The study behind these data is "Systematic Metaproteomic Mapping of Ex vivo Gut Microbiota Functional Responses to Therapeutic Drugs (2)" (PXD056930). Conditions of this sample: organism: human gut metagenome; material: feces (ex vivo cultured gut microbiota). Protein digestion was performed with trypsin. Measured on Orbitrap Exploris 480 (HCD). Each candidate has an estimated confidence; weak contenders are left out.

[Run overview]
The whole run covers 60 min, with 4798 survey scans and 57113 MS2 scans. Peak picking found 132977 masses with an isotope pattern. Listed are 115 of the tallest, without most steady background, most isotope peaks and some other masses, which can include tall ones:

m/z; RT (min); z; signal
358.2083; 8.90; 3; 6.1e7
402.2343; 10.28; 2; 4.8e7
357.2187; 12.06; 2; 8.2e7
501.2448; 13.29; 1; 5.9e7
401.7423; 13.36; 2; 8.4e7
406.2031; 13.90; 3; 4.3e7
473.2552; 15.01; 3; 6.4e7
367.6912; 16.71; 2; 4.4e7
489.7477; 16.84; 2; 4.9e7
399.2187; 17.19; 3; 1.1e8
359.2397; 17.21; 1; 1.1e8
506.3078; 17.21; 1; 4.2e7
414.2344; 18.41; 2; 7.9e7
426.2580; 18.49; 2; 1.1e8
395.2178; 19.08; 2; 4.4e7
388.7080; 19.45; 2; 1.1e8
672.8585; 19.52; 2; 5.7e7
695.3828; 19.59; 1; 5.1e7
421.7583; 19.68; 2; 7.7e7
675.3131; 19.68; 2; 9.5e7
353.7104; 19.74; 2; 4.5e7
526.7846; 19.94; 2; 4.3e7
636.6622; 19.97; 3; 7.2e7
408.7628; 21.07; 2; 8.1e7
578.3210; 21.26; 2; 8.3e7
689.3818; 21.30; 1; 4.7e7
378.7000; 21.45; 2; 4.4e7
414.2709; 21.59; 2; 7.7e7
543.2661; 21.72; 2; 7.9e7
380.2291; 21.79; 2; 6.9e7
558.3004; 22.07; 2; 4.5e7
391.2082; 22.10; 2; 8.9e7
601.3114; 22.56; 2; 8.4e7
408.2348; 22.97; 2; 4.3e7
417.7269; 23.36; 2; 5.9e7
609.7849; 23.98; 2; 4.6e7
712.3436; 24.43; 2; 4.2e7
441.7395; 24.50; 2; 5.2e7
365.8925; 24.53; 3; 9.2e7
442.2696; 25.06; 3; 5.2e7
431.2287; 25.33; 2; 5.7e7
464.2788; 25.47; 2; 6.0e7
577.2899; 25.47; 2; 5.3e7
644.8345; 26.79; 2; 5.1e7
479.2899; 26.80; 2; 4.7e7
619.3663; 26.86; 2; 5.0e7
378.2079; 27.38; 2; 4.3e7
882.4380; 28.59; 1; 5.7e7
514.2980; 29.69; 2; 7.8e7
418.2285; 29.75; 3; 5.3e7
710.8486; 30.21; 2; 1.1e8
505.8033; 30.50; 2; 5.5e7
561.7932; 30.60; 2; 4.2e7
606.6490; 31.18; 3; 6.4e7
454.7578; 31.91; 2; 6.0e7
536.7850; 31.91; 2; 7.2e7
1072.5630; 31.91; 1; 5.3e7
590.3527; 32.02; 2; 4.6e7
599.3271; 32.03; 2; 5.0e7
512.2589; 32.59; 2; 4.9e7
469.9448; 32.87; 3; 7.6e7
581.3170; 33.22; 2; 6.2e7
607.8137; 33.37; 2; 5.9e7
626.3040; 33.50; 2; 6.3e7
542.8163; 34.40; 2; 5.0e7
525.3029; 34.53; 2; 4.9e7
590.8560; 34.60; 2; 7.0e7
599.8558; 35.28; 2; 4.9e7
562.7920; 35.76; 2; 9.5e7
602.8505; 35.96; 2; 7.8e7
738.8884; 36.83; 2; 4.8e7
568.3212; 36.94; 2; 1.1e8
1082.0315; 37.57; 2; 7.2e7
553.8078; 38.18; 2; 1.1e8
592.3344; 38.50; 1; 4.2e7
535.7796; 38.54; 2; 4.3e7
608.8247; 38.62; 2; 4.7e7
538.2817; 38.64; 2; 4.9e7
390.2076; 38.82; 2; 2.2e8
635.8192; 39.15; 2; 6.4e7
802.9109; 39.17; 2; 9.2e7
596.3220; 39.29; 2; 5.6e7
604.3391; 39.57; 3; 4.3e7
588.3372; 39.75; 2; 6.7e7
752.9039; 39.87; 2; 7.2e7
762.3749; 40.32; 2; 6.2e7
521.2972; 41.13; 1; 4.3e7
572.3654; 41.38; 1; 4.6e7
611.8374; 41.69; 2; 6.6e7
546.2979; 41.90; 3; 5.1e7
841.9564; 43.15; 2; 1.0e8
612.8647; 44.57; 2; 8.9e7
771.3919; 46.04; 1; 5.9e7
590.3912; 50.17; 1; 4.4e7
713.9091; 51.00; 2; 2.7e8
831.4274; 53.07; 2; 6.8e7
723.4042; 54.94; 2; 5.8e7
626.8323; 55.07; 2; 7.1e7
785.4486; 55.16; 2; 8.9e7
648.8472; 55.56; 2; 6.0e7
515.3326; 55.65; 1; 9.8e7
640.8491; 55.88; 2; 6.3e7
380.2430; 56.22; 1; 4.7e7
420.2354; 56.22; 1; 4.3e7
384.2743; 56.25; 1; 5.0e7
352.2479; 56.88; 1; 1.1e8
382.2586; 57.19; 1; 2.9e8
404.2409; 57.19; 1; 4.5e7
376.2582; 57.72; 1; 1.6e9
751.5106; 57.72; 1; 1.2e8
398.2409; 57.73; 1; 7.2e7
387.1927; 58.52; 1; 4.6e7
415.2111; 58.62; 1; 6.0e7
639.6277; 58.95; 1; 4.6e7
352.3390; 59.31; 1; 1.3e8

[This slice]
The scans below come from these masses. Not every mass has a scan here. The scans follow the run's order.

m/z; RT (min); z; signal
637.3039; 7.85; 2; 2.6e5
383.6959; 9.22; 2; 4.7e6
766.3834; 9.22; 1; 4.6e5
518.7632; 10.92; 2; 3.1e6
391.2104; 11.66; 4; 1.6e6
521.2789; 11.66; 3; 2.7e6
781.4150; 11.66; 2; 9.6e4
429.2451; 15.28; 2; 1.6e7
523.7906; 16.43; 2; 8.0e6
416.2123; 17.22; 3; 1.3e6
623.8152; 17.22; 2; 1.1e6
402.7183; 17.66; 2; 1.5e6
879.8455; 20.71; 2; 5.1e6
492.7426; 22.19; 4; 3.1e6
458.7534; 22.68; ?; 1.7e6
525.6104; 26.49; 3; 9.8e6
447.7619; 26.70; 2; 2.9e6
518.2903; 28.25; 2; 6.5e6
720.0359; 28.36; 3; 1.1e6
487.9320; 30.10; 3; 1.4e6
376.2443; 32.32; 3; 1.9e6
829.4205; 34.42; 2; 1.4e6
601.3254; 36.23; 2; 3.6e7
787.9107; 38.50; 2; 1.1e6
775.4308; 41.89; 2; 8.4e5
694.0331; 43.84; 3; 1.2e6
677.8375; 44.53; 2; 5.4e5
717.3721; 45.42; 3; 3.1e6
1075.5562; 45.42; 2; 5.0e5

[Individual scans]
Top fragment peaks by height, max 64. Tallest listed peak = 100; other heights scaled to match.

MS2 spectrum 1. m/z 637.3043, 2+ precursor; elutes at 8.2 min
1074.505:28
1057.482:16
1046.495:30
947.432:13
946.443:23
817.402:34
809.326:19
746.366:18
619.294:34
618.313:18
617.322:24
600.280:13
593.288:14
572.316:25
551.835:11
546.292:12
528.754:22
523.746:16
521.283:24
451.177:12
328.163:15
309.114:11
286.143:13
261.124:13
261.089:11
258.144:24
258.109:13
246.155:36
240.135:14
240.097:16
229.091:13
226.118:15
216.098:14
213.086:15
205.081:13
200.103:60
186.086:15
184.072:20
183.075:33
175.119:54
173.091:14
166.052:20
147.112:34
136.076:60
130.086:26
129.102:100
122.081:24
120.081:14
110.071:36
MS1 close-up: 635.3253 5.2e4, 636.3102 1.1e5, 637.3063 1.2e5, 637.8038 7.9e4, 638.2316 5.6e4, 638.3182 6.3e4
Candidate peptides:
1) AQQEAEAAAQEK [0.99]
Peak identities: 129.102 is y1-H2O, 130.086 is y1-NH3, 147.112 is y1, 183.075 is b2-NH3, 200.103 is b2, 258.144 is y2-H2O, 328.163 is b3, 528.754 is y10-H2O^2+, 546.292 is y5, 617.322 is y6, 746.366 is y7, 817.402 is y8, 946.443 is y9, 1057.482 is y10-NH3, 1074.505 is y10

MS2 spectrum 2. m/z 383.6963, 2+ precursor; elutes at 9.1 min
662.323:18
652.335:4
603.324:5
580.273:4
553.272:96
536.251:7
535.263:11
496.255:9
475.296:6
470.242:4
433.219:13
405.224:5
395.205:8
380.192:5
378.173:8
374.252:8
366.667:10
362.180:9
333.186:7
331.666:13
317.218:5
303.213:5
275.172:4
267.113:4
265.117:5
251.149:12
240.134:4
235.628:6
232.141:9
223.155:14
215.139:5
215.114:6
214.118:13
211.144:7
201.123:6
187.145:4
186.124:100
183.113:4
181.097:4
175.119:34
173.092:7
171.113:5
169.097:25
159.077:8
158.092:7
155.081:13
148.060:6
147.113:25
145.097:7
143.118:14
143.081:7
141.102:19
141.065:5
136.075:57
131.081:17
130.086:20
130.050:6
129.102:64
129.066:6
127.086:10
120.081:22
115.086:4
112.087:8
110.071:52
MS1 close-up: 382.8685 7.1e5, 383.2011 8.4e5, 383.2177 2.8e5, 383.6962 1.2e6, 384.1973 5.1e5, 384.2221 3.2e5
Candidate peptides:
1) NVGTYGR [0.99]
Peak identities: 112.087 is immonium R-NH3, 131.081 is internal-GT-CO, 136.075 is immonium Y, 141.065 is internal-GT-H2O, 158.092 is y1-NH3, 159.077 is internal-GT, 175.119 is y1, 186.124 is a2, 214.118 is b2, 215.114 is y2-NH3, 232.141 is y2, 265.117 is internal-TY, 378.173 is y3-NH3, 395.205 is y3, 496.255 is y4, 535.263 is y5-H2O, 536.251 is y5-NH3, 553.272 is y5, 652.335 is y6

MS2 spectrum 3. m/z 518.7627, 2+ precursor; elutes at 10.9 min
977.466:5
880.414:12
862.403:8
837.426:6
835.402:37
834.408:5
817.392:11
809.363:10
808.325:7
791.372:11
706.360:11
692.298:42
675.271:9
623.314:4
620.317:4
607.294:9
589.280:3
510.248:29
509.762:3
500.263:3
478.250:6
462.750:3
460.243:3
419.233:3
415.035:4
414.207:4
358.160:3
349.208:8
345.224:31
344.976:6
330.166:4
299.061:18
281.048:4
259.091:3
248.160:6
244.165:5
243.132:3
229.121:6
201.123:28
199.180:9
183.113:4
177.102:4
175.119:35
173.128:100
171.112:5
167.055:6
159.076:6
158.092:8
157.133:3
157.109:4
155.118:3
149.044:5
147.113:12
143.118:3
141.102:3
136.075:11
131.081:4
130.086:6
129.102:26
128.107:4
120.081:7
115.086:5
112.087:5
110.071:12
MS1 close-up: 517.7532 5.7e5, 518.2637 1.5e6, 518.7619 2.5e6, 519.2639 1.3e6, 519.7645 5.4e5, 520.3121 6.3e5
Candidate peptides:
1) RAGEYDVAR [0.98]
Peak identities: 112.087 is immonium R-NH3, 136.075 is immonium Y, 157.109 is y1-H2O, 158.092 is y1-NH3, 175.119 is y1, 345.224 is y3, 414.207 is b4, 510.248 is parent-NH3^2+, 623.314 is y5, 675.271 is b6-NH3, 692.298 is b6, 791.372 is b7, 834.408 is a8, 862.403 is b8, 880.414 is y8
Another precursor seems to contribute: TVEVEETTK [z=2] - 147.113 is y1, 201.123 is b2, 248.160 is y2, 330.166 is b3, 349.208 is y3, 478.250 is y4, 607.294 is y5, 706.360 is y6, 835.402 is y7

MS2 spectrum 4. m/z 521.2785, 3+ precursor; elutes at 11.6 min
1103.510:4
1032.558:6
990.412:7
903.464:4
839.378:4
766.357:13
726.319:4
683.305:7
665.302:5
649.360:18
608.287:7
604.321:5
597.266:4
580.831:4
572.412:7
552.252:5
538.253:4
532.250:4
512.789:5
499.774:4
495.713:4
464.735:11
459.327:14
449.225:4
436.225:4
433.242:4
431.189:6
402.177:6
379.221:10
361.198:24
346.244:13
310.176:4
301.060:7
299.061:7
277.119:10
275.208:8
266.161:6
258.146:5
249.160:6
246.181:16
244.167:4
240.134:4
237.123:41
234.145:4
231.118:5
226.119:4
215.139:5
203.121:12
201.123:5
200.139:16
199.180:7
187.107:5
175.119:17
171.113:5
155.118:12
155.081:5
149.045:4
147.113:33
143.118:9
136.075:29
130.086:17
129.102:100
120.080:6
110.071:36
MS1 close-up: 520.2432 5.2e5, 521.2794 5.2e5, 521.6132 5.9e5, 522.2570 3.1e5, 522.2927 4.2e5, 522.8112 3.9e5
Candidate peptides:
1) TYHKESDELIAKK [0.99]
Peak identities: 110.071 is immonium H, 129.102 is y1-H2O, 130.086 is y1-NH3, 136.075 is immonium Y, 147.113 is y1, 237.123 is a2, 275.208 is y2, 346.244 is y3, 402.177 is b3, 431.189 is b7^2+, 433.242 is y11^3+, 459.327 is y4, 495.713 is b8^2+, 552.252 is b9^2+, 572.412 is y5, 580.831 is y10^2+, 649.360 is y11^2+, 990.412 is b8, 1032.558 is y9, 1103.510 is b9

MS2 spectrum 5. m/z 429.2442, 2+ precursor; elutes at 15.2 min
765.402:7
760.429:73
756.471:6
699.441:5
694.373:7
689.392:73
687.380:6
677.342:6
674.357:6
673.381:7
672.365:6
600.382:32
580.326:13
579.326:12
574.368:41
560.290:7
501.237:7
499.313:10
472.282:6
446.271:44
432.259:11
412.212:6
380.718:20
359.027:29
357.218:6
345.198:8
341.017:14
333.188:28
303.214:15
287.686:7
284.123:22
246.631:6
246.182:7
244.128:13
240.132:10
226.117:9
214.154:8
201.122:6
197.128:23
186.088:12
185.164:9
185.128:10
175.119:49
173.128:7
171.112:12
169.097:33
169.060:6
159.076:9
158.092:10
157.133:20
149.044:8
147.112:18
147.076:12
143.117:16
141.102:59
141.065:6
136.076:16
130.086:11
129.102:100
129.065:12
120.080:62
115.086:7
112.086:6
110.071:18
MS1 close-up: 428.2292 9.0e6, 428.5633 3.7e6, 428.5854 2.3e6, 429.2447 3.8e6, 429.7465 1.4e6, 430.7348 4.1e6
Candidate peptides:
1) PADKISAR [0.99]
Peak identities: 112.086 is immonium R-NH3, 141.065 is internal-SA-H2O, 141.102 is a2, 158.092 is y1-NH3, 159.076 is internal-SA, 169.097 is b2, 173.128 is internal-IS-CO, 175.119 is y1, 201.122 is internal-IS, 244.128 is internal-DK, 284.123 is b3, 287.686 is y5^2+, 333.188 is y3, 345.198 is y6^2+, 380.718 is y7^2+, 446.271 is y4, 574.368 is y5, 672.365 is y6-NH3, 689.392 is y6, 760.429 is y7

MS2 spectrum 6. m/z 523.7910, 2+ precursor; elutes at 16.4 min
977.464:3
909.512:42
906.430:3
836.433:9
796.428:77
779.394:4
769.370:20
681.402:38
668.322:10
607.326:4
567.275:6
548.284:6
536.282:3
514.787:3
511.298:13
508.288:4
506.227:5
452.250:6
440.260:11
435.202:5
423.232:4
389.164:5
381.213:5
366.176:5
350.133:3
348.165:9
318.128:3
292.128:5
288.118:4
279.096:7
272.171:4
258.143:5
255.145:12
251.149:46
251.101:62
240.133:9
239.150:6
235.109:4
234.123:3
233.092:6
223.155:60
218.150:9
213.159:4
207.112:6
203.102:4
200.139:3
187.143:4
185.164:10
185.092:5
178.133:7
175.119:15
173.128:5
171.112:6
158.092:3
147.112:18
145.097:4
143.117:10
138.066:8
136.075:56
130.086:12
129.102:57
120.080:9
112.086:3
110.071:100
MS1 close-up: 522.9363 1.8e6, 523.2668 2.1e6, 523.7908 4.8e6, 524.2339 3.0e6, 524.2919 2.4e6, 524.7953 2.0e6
Candidate peptides:
1) HLDGIAPAPR [0.99]
Peak identities: 110.071 is immonium H, 112.086 is immonium R-NH3, 143.117 is internal-GI-CO, 158.092 is y1-NH3, 171.112 is internal-GI, 175.119 is y1, 223.155 is a2, 240.133 is internal-APA, 251.149 is b2, 255.145 is y2-NH3, 272.171 is y2, 348.165 is b3-H2O, 366.176 is b3, 423.232 is y4-NH3, 440.260 is y4, 508.288 is a5, 511.298 is y5, 514.787 is parent-H2O^2+, 536.282 is b5, 681.402 is y7, 796.428 is y8, 909.512 is y9

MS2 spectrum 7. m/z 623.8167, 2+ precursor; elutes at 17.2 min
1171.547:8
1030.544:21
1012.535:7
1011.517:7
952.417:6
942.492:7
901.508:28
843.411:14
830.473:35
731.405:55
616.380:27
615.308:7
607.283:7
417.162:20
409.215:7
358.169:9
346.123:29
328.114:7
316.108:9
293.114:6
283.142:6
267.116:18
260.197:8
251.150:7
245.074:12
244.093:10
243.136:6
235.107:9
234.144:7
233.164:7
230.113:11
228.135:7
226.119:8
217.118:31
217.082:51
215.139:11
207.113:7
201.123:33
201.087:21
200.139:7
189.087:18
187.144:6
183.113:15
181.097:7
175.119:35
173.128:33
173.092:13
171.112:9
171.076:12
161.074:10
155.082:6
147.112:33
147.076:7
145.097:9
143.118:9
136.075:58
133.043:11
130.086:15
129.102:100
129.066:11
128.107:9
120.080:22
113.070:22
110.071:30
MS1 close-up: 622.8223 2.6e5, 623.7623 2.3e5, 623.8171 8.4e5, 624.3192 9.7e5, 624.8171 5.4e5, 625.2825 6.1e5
Candidate peptides:
1) TDEAVDAELKR [0.99]
Peak identities: 175.119 is y1, 189.087 is a2, 217.082 is b2, 328.114 is b3-H2O, 346.123 is b3, 417.162 is b4, 615.308 is parent-NH3^2+, 616.380 is y5, 731.405 is y6, 830.473 is y7, 901.508 is y8, 1012.535 is y9-H2O, 1030.544 is y9

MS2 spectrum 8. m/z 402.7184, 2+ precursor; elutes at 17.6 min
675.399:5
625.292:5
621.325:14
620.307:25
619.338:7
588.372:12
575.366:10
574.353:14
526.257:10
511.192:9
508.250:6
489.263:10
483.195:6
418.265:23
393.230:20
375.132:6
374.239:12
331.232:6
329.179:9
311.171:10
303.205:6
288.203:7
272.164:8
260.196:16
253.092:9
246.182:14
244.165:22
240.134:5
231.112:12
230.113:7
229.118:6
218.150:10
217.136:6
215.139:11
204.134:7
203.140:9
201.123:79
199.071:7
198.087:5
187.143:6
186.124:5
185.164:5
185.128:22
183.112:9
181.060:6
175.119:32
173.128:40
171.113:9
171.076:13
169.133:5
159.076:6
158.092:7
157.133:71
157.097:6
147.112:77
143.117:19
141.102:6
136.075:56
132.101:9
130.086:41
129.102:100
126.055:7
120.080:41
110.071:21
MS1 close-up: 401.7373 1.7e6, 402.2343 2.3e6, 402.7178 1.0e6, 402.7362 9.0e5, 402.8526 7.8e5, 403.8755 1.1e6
Candidate peptides:
1) ALMDAGVK [0.99]
Peak identities: 129.102 is y1-H2O, 130.086 is y1-NH3, 147.112 is y1, 157.133 is a2, 185.128 is b2, 246.182 is y2, 303.205 is y3, 374.239 is y4, 375.132 is internal-MDAG, 489.263 is y5, 620.307 is y6

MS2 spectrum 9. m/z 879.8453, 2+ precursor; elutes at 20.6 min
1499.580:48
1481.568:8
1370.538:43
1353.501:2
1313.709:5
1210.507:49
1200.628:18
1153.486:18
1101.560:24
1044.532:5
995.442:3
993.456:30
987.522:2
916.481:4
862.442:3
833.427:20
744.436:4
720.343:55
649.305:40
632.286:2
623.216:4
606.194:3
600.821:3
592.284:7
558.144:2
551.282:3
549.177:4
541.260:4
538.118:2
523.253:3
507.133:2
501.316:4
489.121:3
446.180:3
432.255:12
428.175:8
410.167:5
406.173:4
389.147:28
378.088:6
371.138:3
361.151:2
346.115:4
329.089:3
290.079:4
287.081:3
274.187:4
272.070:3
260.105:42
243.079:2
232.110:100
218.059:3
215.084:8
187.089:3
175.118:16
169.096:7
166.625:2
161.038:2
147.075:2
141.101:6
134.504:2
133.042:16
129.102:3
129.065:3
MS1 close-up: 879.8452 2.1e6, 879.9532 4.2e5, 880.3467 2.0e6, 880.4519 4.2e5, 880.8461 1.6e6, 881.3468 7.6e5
Candidate peptides:
1) C[Carbamidomethyl]VEC[Carbamidomethyl]GC[Carbamidomethyl]C[Carbamidomethyl]IAGC[Carbamidomethyl]GTVR [0.99]
Peak identities: 129.065 is internal-AG, 133.042 is a1, 175.118 is y1, 218.059 is internal-C[Carbamidomethyl]G, 232.110 is a2, 260.105 is b2, 272.070 is internal-EC[Carbamidomethyl]-H2O, 274.187 is y2, 290.079 is internal-EC[Carbamidomethyl], 346.115 is internal-AGC[Carbamidomethyl]G, 361.151 is a3, 371.138 is b3-H2O, 378.088 is internal-C[Carbamidomethyl]GC[Carbamidomethyl], 389.147 is b3, 432.255 is y4, 507.133 is internal-EC[Carbamidomethyl]GC[Carbamidomethyl], 538.118 is internal-C[Carbamidomethyl]GC[Carbamidomethyl]C[Carbamidomethyl], 549.177 is b4, 592.284 is y5, 606.194 is b5, 632.286 is y6-NH3, 649.305 is y6, 720.343 is y7, 833.427 is y8, 993.456 is y9, 1153.486 is y10, 1210.507 is y11, 1353.501 is y12-NH3, 1370.538 is y12, 1481.568 is y13-H2O, 1499.580 is y13
Another precursor seems to contribute: ENTTIVGGAGDKDAIAAR [z=2] - 501.316 is y5, 744.436 is y7, 916.481 is y9, 987.522 is y10, 1044.532 is y11, 1101.560 is y12, 1200.628 is y13, 1313.709 is y14

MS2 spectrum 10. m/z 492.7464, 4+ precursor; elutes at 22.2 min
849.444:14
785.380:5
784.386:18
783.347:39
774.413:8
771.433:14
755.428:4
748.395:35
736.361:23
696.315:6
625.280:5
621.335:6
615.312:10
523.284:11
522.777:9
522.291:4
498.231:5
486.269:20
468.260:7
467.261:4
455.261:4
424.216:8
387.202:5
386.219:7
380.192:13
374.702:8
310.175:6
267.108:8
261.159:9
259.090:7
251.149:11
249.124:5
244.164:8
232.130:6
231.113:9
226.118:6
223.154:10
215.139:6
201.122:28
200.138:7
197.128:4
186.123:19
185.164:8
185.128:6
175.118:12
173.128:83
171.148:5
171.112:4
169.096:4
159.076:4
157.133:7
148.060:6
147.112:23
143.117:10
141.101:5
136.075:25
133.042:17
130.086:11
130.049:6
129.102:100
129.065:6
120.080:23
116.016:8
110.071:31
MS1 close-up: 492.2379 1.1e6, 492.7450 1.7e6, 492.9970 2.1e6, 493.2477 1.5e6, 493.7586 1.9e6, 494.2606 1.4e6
Candidate peptides:
1) EFKVEC[Carbamidomethyl]NQGKPQVNYK [0.90]
Peak identities: 120.080 is immonium F, 129.102 is y1-H2O, 130.086 is y1-NH3, 133.042 is immonium C(cam), 136.075 is immonium Y, 147.112 is y1, 249.124 is a2, 310.175 is y2, 374.702 is y6^2+, 387.202 is b3-H2O, 424.216 is y3, 467.261 is y8^2+, 486.269 is b4-H2O, 522.777 is y9-NH3^2+, 523.284 is y4, 615.312 is b5-H2O, 748.395 is y6

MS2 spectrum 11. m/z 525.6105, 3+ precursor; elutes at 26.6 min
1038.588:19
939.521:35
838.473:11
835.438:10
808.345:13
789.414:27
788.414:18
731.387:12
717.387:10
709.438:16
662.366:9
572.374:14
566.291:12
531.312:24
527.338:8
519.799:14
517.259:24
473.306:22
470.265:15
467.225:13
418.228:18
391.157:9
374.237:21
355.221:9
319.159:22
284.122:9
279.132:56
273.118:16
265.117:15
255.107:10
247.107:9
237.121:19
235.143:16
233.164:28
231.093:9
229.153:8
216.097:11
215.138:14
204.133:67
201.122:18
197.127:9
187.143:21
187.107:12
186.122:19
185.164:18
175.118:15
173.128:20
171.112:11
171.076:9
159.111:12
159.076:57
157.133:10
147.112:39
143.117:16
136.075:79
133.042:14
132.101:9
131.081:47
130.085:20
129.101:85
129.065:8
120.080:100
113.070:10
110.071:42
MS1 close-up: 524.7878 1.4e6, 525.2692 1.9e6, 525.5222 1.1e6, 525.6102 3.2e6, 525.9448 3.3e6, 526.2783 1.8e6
Candidate peptides:
1) TGNTYVTEHVVGIGK [0.99]
Peak identities: 110.071 is immonium H, 129.101 is y1-H2O, 130.085 is y1-NH3, 131.081 is a2, 136.075 is immonium Y, 143.117 is internal-GI-CO, 147.112 is y1, 159.076 is b2, 159.111 is y3^2+, 171.112 is internal-GI, 173.128 is internal-VT-CO, 186.122 is y2-H2O, 187.107 is y2-NH3, 201.122 is internal-VT, 204.133 is y2, 216.097 is internal-NT, 237.121 is internal-TY-CO, 247.107 is internal-TY-H2O, 255.107 is b3-H2O, 265.117 is internal-TY, 273.118 is b3, 355.221 is y7^2+, 374.237 is y4, 467.225 is internal-VTEH, 470.265 is y9^2+, 473.306 is y5, 519.799 is y10^2+, 572.374 is y6, 709.438 is y7, 838.473 is y8, 939.521 is y9, 1038.588 is y10

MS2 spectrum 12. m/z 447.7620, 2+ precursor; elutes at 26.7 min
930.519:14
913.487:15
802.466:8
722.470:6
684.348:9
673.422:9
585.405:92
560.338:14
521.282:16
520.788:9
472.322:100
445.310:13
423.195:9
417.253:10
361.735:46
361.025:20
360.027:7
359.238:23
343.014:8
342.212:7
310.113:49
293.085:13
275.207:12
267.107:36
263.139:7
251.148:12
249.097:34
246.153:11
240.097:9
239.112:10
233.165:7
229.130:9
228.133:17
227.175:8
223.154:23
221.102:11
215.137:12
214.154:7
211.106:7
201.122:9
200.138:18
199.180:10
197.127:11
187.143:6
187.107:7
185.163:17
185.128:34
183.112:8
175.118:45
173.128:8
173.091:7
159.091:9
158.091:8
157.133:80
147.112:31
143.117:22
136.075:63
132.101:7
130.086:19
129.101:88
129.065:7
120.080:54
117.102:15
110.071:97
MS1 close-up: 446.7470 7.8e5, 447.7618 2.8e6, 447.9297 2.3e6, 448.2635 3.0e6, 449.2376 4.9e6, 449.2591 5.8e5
Candidate peptides:
1) DGHLLALR [0.45]
Peak identities: 110.071 is immonium H, 158.091 is y1-NH3, 175.118 is y1, 310.113 is b3, 342.212 is y3-NH3, 359.238 is y3, 361.735 is y6^2+, 423.195 is b4, 472.322 is y4, 585.405 is y5, 722.470 is y6

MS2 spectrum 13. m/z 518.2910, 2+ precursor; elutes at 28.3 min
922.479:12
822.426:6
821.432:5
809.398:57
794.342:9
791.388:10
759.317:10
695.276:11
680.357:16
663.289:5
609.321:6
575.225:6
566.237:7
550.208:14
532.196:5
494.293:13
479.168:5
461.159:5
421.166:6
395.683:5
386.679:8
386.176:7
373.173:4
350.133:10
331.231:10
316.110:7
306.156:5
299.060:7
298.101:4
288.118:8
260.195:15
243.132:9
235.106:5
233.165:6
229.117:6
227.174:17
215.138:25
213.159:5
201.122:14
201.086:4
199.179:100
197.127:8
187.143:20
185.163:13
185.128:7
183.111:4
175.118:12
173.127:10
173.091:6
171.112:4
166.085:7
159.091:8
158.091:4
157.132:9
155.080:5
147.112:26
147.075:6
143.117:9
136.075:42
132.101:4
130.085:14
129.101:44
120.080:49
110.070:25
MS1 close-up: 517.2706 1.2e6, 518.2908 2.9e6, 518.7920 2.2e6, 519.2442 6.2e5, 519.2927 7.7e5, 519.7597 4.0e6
Candidate peptides:
1) LIEADYALK [0.99]
Peak identities: 129.101 is y1-H2O, 130.085 is y1-NH3, 136.075 is immonium Y, 147.112 is y1, 157.132 is internal-AL-CO, 173.091 is internal-EA-CO, 185.128 is internal-AL, 199.179 is a2, 201.086 is internal-EA, 215.138 is internal-IE-CO, 227.174 is b2, 235.106 is internal-YA, 243.132 is internal-IE, 260.195 is y2, 298.101 is internal-EAD-H2O, 316.110 is internal-EAD, 331.231 is y3, 350.133 is internal-ADY, 421.166 is internal-ADYA, 494.293 is y4, 609.321 is y5, 680.357 is y6, 791.388 is y7-H2O, 809.398 is y7, 922.479 is y8

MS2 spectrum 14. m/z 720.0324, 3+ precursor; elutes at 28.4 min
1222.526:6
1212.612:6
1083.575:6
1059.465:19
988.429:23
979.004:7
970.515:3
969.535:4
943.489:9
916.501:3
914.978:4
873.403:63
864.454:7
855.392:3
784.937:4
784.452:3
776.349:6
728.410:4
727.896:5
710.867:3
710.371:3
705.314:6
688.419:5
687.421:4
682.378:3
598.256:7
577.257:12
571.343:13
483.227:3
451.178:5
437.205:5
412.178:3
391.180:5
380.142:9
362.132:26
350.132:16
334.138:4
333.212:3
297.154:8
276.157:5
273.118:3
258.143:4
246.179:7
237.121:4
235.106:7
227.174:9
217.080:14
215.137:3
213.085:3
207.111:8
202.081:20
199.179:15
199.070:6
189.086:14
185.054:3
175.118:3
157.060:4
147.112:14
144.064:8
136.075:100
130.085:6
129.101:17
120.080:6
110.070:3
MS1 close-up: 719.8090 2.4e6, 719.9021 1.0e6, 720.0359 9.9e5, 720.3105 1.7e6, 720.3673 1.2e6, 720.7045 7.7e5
Candidate peptides:
1) SNAGTC[Carbamidomethyl]INQRPIVEVGESVK [0.90]
Peak identities: 129.101 is y1-H2O, 130.085 is y1-NH3, 147.112 is y1, 185.054 is b2-NH3, 202.081 is b2, 246.179 is y2, 273.118 is b3, 333.212 is y3, 727.896 is y13^2+, 864.454 is y15^2+, 914.978 is y16^2+, 943.489 is y17^2+, 979.004 is y18^2+

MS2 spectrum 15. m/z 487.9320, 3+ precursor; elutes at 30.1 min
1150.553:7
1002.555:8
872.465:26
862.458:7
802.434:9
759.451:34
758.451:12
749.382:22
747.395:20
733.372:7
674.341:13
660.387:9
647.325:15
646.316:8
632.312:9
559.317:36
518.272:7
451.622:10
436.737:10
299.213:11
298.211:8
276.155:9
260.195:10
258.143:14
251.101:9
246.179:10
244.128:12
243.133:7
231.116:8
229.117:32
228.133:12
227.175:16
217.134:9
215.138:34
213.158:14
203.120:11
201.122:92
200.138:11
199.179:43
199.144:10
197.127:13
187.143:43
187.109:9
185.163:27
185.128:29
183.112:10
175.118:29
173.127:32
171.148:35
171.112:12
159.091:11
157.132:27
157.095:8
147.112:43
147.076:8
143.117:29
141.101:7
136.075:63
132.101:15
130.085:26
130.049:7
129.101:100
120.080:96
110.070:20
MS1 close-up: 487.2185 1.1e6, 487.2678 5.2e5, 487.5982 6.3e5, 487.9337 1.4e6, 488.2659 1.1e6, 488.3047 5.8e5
Candidate peptides:
1) VVIDYPKLEEEK [0.99]
Peak identities: 129.101 is y1-H2O, 130.085 is y1-NH3, 136.075 is immonium Y, 147.112 is y1, 171.148 is a2, 199.144 is b2, 258.143 is y2-H2O, 276.155 is y2, 436.737 is y7^2+, 518.272 is y8^2+, 647.325 is y5, 872.465 is y7, 1150.553 is y9

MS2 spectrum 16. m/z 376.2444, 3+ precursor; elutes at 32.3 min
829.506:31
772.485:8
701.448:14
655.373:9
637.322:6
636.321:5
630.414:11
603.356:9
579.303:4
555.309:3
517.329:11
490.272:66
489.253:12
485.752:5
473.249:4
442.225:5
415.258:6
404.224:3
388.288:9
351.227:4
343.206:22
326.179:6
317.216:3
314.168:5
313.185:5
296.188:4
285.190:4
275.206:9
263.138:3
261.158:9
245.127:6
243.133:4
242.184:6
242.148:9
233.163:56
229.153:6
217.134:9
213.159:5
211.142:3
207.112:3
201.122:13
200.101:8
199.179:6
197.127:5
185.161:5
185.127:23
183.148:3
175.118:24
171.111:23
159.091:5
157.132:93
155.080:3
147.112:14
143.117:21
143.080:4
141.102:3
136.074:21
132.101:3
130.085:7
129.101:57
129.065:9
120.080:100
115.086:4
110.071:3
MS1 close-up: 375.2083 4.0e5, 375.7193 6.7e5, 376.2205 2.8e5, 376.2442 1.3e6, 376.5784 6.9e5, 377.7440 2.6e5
Candidate peptides:
1) AILGAALELKK [0.50]
2) AILGAAIELKK [0.50]
Peak identities, assuming the first: 129.101 is y1-H2O, 130.085 is y1-NH3, 147.112 is y1, 157.132 is a2, 185.127 is b2, 200.101 is internal-GAA, 242.148 is internal-LGA, 275.206 is y2, 313.185 is internal-LGAA, 314.168 is internal-ALE, 351.227 is y6^2+, 388.288 is y3, 415.258 is y8^2+, 517.329 is y4, 630.414 is y5, 701.448 is y6, 772.485 is y7, 829.506 is y8

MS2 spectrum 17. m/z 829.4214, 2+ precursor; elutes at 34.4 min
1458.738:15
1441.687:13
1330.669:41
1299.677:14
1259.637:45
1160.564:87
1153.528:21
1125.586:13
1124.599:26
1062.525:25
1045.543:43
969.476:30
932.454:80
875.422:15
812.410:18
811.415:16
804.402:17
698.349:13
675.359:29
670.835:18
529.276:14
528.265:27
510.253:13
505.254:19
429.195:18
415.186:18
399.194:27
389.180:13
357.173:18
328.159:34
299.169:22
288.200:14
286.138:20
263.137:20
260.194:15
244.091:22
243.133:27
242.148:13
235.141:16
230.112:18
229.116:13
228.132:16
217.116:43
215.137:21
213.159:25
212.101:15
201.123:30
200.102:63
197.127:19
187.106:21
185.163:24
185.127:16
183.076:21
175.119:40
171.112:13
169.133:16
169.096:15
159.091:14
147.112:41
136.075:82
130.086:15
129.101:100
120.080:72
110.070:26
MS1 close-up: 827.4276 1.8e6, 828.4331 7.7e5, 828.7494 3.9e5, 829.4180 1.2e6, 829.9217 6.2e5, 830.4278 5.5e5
Candidate peptides:
1) AQQAVDLGAEGIGLC[Carbamidomethyl]R [0.99]
Peak identities: 175.119 is y1, 183.076 is b2-NH3, 200.102 is b2, 228.132 is internal-GIG, 242.148 is internal-LGA, 286.138 is internal-AVD, 299.169 is internal-QAV, 328.159 is b3, 357.173 is internal-DLGA, 399.194 is b4, 505.254 is y4, 675.359 is y6, 804.402 is y7, 932.454 is y9, 1045.543 is y10, 1160.564 is y11, 1259.637 is y12, 1330.669 is y13, 1441.687 is y14-NH3, 1458.738 is y14

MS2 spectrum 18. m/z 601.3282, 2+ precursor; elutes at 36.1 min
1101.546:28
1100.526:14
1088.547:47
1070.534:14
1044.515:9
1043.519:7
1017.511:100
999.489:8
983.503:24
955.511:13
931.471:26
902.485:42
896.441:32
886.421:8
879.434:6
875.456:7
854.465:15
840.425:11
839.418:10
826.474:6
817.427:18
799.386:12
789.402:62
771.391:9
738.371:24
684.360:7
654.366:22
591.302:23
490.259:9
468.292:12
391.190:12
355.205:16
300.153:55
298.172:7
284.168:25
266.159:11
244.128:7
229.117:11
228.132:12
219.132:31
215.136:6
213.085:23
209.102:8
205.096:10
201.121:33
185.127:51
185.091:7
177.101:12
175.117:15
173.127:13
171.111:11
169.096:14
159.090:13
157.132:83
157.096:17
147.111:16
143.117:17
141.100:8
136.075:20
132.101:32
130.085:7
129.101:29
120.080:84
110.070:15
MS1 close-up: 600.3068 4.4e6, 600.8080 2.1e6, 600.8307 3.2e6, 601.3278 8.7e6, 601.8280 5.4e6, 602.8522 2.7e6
Candidate peptides:
1) LADIGRVEESL [0.99]
Peak identities: 132.101 is y1, 143.117 is internal-IG-CO, 157.132 is a2, 171.111 is internal-IG, 185.127 is b2, 201.121 is y2-H2O, 219.132 is y2, 229.117 is internal-DI, 300.153 is b3, 771.391 is y7-H2O, 789.402 is y7, 826.474 is a8, 854.465 is b8, 902.485 is y8, 955.511 is a9, 983.503 is b9, 1017.511 is y9, 1070.534 is b10, 1088.547 is y10

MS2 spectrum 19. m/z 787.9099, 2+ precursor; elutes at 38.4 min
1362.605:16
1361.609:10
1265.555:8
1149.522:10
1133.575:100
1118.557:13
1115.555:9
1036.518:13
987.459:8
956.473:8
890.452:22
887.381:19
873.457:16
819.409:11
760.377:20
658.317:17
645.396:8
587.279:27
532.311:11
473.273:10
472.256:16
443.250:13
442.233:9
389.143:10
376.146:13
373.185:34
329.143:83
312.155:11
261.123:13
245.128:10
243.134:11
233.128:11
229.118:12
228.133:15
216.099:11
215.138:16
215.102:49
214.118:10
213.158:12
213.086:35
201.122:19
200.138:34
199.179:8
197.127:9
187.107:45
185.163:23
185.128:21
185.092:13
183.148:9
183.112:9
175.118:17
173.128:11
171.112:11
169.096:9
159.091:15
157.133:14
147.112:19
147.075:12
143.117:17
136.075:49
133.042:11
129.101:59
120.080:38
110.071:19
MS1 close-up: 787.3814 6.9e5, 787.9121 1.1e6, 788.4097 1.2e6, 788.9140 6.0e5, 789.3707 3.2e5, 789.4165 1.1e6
Candidate peptides:
1) DVNLPYITADATGPK [0.99]
Peak identities: 129.101 is y1-H2O, 136.075 is immonium Y, 147.112 is y1, 187.107 is a2, 215.102 is b2, 329.143 is b3, 442.233 is b4, 473.273 is y5, 760.377 is y8, 873.457 is y9, 1036.518 is y10, 1115.555 is y11-H2O, 1133.575 is y11

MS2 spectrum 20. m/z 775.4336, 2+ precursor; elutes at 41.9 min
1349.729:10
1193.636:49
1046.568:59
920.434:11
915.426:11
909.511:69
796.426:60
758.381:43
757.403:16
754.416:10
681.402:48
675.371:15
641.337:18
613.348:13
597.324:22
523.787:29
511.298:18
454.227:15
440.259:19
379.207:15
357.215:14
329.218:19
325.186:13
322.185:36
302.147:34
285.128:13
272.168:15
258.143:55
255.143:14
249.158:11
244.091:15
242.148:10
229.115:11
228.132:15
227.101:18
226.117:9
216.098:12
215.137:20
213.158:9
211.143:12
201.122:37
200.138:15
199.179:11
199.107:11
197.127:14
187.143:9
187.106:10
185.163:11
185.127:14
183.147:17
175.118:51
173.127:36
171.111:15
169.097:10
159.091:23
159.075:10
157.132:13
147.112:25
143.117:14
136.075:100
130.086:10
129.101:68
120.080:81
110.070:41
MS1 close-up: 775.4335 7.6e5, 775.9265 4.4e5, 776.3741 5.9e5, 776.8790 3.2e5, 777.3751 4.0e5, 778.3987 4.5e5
Against scan 6, the neutral mass is about 503.29 Da heavier. The peaks in common include scan 6's y1, y2, y4, y5, y7, y8 and y9.
Candidate peptides:
1) SLGVFHLDGIAPAPR [0.90]
Peak identities: 110.070 is immonium H, 120.080 is immonium F, 143.117 is internal-LG-CO, 157.132 is internal-IA-CO, 169.097 is internal-AP, 171.111 is internal-LG, 173.127 is a2, 175.118 is y1, 185.127 is internal-IA, 201.122 is b2, 229.115 is internal-LD, 242.148 is internal-GIA, 255.143 is y2-NH3, 258.143 is b3, 272.168 is y2, 329.218 is a4, 357.215 is b4, 440.259 is y4, 511.298 is y5, 523.787 is y10^2+, 597.324 is y11^2+, 641.337 is b6, 675.371 is y13^2+, 681.402 is y7, 754.416 is b7, 796.426 is y8, 909.511 is y9, 1046.568 is y10, 1193.636 is y11, 1349.729 is y13

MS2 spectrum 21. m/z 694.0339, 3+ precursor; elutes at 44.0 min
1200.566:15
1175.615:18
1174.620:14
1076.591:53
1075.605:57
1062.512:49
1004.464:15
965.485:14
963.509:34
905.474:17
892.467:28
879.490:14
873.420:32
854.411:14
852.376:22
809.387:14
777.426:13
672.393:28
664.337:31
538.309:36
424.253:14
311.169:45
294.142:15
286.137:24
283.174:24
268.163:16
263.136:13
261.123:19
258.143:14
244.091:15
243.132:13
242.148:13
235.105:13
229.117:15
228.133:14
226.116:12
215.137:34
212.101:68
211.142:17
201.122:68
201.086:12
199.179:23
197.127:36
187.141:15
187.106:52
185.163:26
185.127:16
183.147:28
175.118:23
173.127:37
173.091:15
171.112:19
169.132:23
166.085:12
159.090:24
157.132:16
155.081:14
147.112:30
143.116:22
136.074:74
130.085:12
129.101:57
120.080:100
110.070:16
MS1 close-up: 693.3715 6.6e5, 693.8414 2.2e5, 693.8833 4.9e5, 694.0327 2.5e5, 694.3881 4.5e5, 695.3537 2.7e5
Candidate peptides:
1) LHAN[Deamidated]GVAIQLPIGQEDTFR [0.55]
Peak identities: 110.070 is immonium H, 120.080 is immonium F, 175.118 is y1, 261.123 is y4-NH3^2+, 664.337 is b7, 777.426 is b8, 852.376 is y7, 905.474 is b9, 965.485 is y8, 1062.512 is y9, 1175.615 is y10

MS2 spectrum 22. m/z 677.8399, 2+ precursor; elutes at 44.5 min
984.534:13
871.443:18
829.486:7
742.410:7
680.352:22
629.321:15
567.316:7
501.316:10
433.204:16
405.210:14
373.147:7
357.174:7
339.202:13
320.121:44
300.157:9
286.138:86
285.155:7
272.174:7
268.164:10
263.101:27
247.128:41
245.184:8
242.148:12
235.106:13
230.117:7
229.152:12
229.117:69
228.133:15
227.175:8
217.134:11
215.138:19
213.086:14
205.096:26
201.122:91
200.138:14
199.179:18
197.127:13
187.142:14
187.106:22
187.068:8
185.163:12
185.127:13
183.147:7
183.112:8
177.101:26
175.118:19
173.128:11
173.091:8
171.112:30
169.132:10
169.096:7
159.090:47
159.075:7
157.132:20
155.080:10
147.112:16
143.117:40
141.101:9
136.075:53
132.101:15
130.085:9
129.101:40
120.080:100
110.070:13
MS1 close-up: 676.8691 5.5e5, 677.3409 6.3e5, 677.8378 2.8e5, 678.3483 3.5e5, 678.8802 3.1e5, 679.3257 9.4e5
Candidate peptides: unknown

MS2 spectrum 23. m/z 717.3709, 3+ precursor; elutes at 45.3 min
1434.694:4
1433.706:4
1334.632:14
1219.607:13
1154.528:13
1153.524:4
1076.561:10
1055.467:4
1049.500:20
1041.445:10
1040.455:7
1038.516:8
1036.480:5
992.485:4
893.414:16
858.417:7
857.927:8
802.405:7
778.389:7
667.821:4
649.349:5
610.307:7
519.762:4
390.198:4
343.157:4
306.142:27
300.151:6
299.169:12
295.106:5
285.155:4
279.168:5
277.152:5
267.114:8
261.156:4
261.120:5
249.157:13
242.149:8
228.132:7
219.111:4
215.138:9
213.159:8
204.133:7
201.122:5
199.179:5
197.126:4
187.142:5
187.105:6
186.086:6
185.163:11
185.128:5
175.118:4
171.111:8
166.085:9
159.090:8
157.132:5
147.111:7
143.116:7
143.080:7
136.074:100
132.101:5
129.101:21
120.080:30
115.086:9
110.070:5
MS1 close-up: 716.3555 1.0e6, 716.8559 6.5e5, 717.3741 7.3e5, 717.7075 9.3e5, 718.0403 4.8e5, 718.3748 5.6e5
Candidate peptides:
1) AAYLQGLVDGLGVDESTKEGK [0.99]
Peak identities: 115.086 is a2, 129.101 is y1-H2O, 136.074 is immonium Y, 143.080 is b2, 143.116 is internal-GL-CO, 147.111 is y1, 171.111 is internal-GL, 185.163 is internal-LV-CO, 186.086 is internal-QG, 187.105 is y2-NH3, 204.133 is y2, 213.159 is internal-LV, 228.132 is internal-GLG, 242.149 is internal-LQ, 249.157 is internal-YL-CO, 277.152 is internal-YL, 299.169 is internal-LQG, 306.142 is b3, 343.157 is internal-DGLG, 610.307 is y12^2+, 649.349 is y6, 667.821 is y13^2+, 778.389 is y7, 802.405 is y16^2+, 857.927 is y17-NH3^2+, 893.414 is y8, 992.485 is y9, 1049.500 is y10, 1219.607 is y12, 1334.632 is y13, 1433.706 is y14

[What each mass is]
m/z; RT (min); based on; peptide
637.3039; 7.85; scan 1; AQQEAEAAAQEK
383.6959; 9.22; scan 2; NVGTYGR
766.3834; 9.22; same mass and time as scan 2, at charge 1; NVGTYGR
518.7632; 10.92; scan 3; RAGEYDVAR
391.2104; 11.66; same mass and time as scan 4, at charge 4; TYHKESDELIAKK
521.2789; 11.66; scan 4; TYHKESDELIAKK
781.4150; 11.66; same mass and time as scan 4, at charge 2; TYHKESDELIAKK
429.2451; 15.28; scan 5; PADKISAR
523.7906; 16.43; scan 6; HLDGIAPAPR
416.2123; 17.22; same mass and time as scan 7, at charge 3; TDEAVDAELKR
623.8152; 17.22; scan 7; TDEAVDAELKR
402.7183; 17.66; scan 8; ALMDAGVK
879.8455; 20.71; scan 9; C[Carbamidomethyl]VEC[Carbamidomethyl]GC[Carbamidomethyl]C[Carbamidomethyl]IAGC[Carbamidomethyl]GTVR
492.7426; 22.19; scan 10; EFKVEC[Carbamidomethyl]NQGKPQVNYK
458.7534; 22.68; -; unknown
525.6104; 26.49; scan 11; TGNTYVTEHVVGIGK
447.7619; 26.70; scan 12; DGHLLALR (only a guess)
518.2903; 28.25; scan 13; LIEADYALK
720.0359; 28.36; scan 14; SNAGTC[Carbamidomethyl]INQRPIVEVGESVK
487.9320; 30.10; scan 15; VVIDYPKLEEEK
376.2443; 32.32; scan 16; AILGAALELKK (I or L uncertain)
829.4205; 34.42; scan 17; AQQAVDLGAEGIGLC[Carbamidomethyl]R
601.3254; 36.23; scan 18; LADIGRVEESL
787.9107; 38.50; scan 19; DVNLPYITADATGPK
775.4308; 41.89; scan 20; SLGVFHLDGIAPAPR
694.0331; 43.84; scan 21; LHAN[Deamidated]GVAIQLPIGQEDTFR (uncertain)
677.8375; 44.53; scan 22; unknown
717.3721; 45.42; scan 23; AAYLQGLVDGLGVDESTKEGK
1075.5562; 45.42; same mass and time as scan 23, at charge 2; AAYLQGLVDGLGVDESTKEGK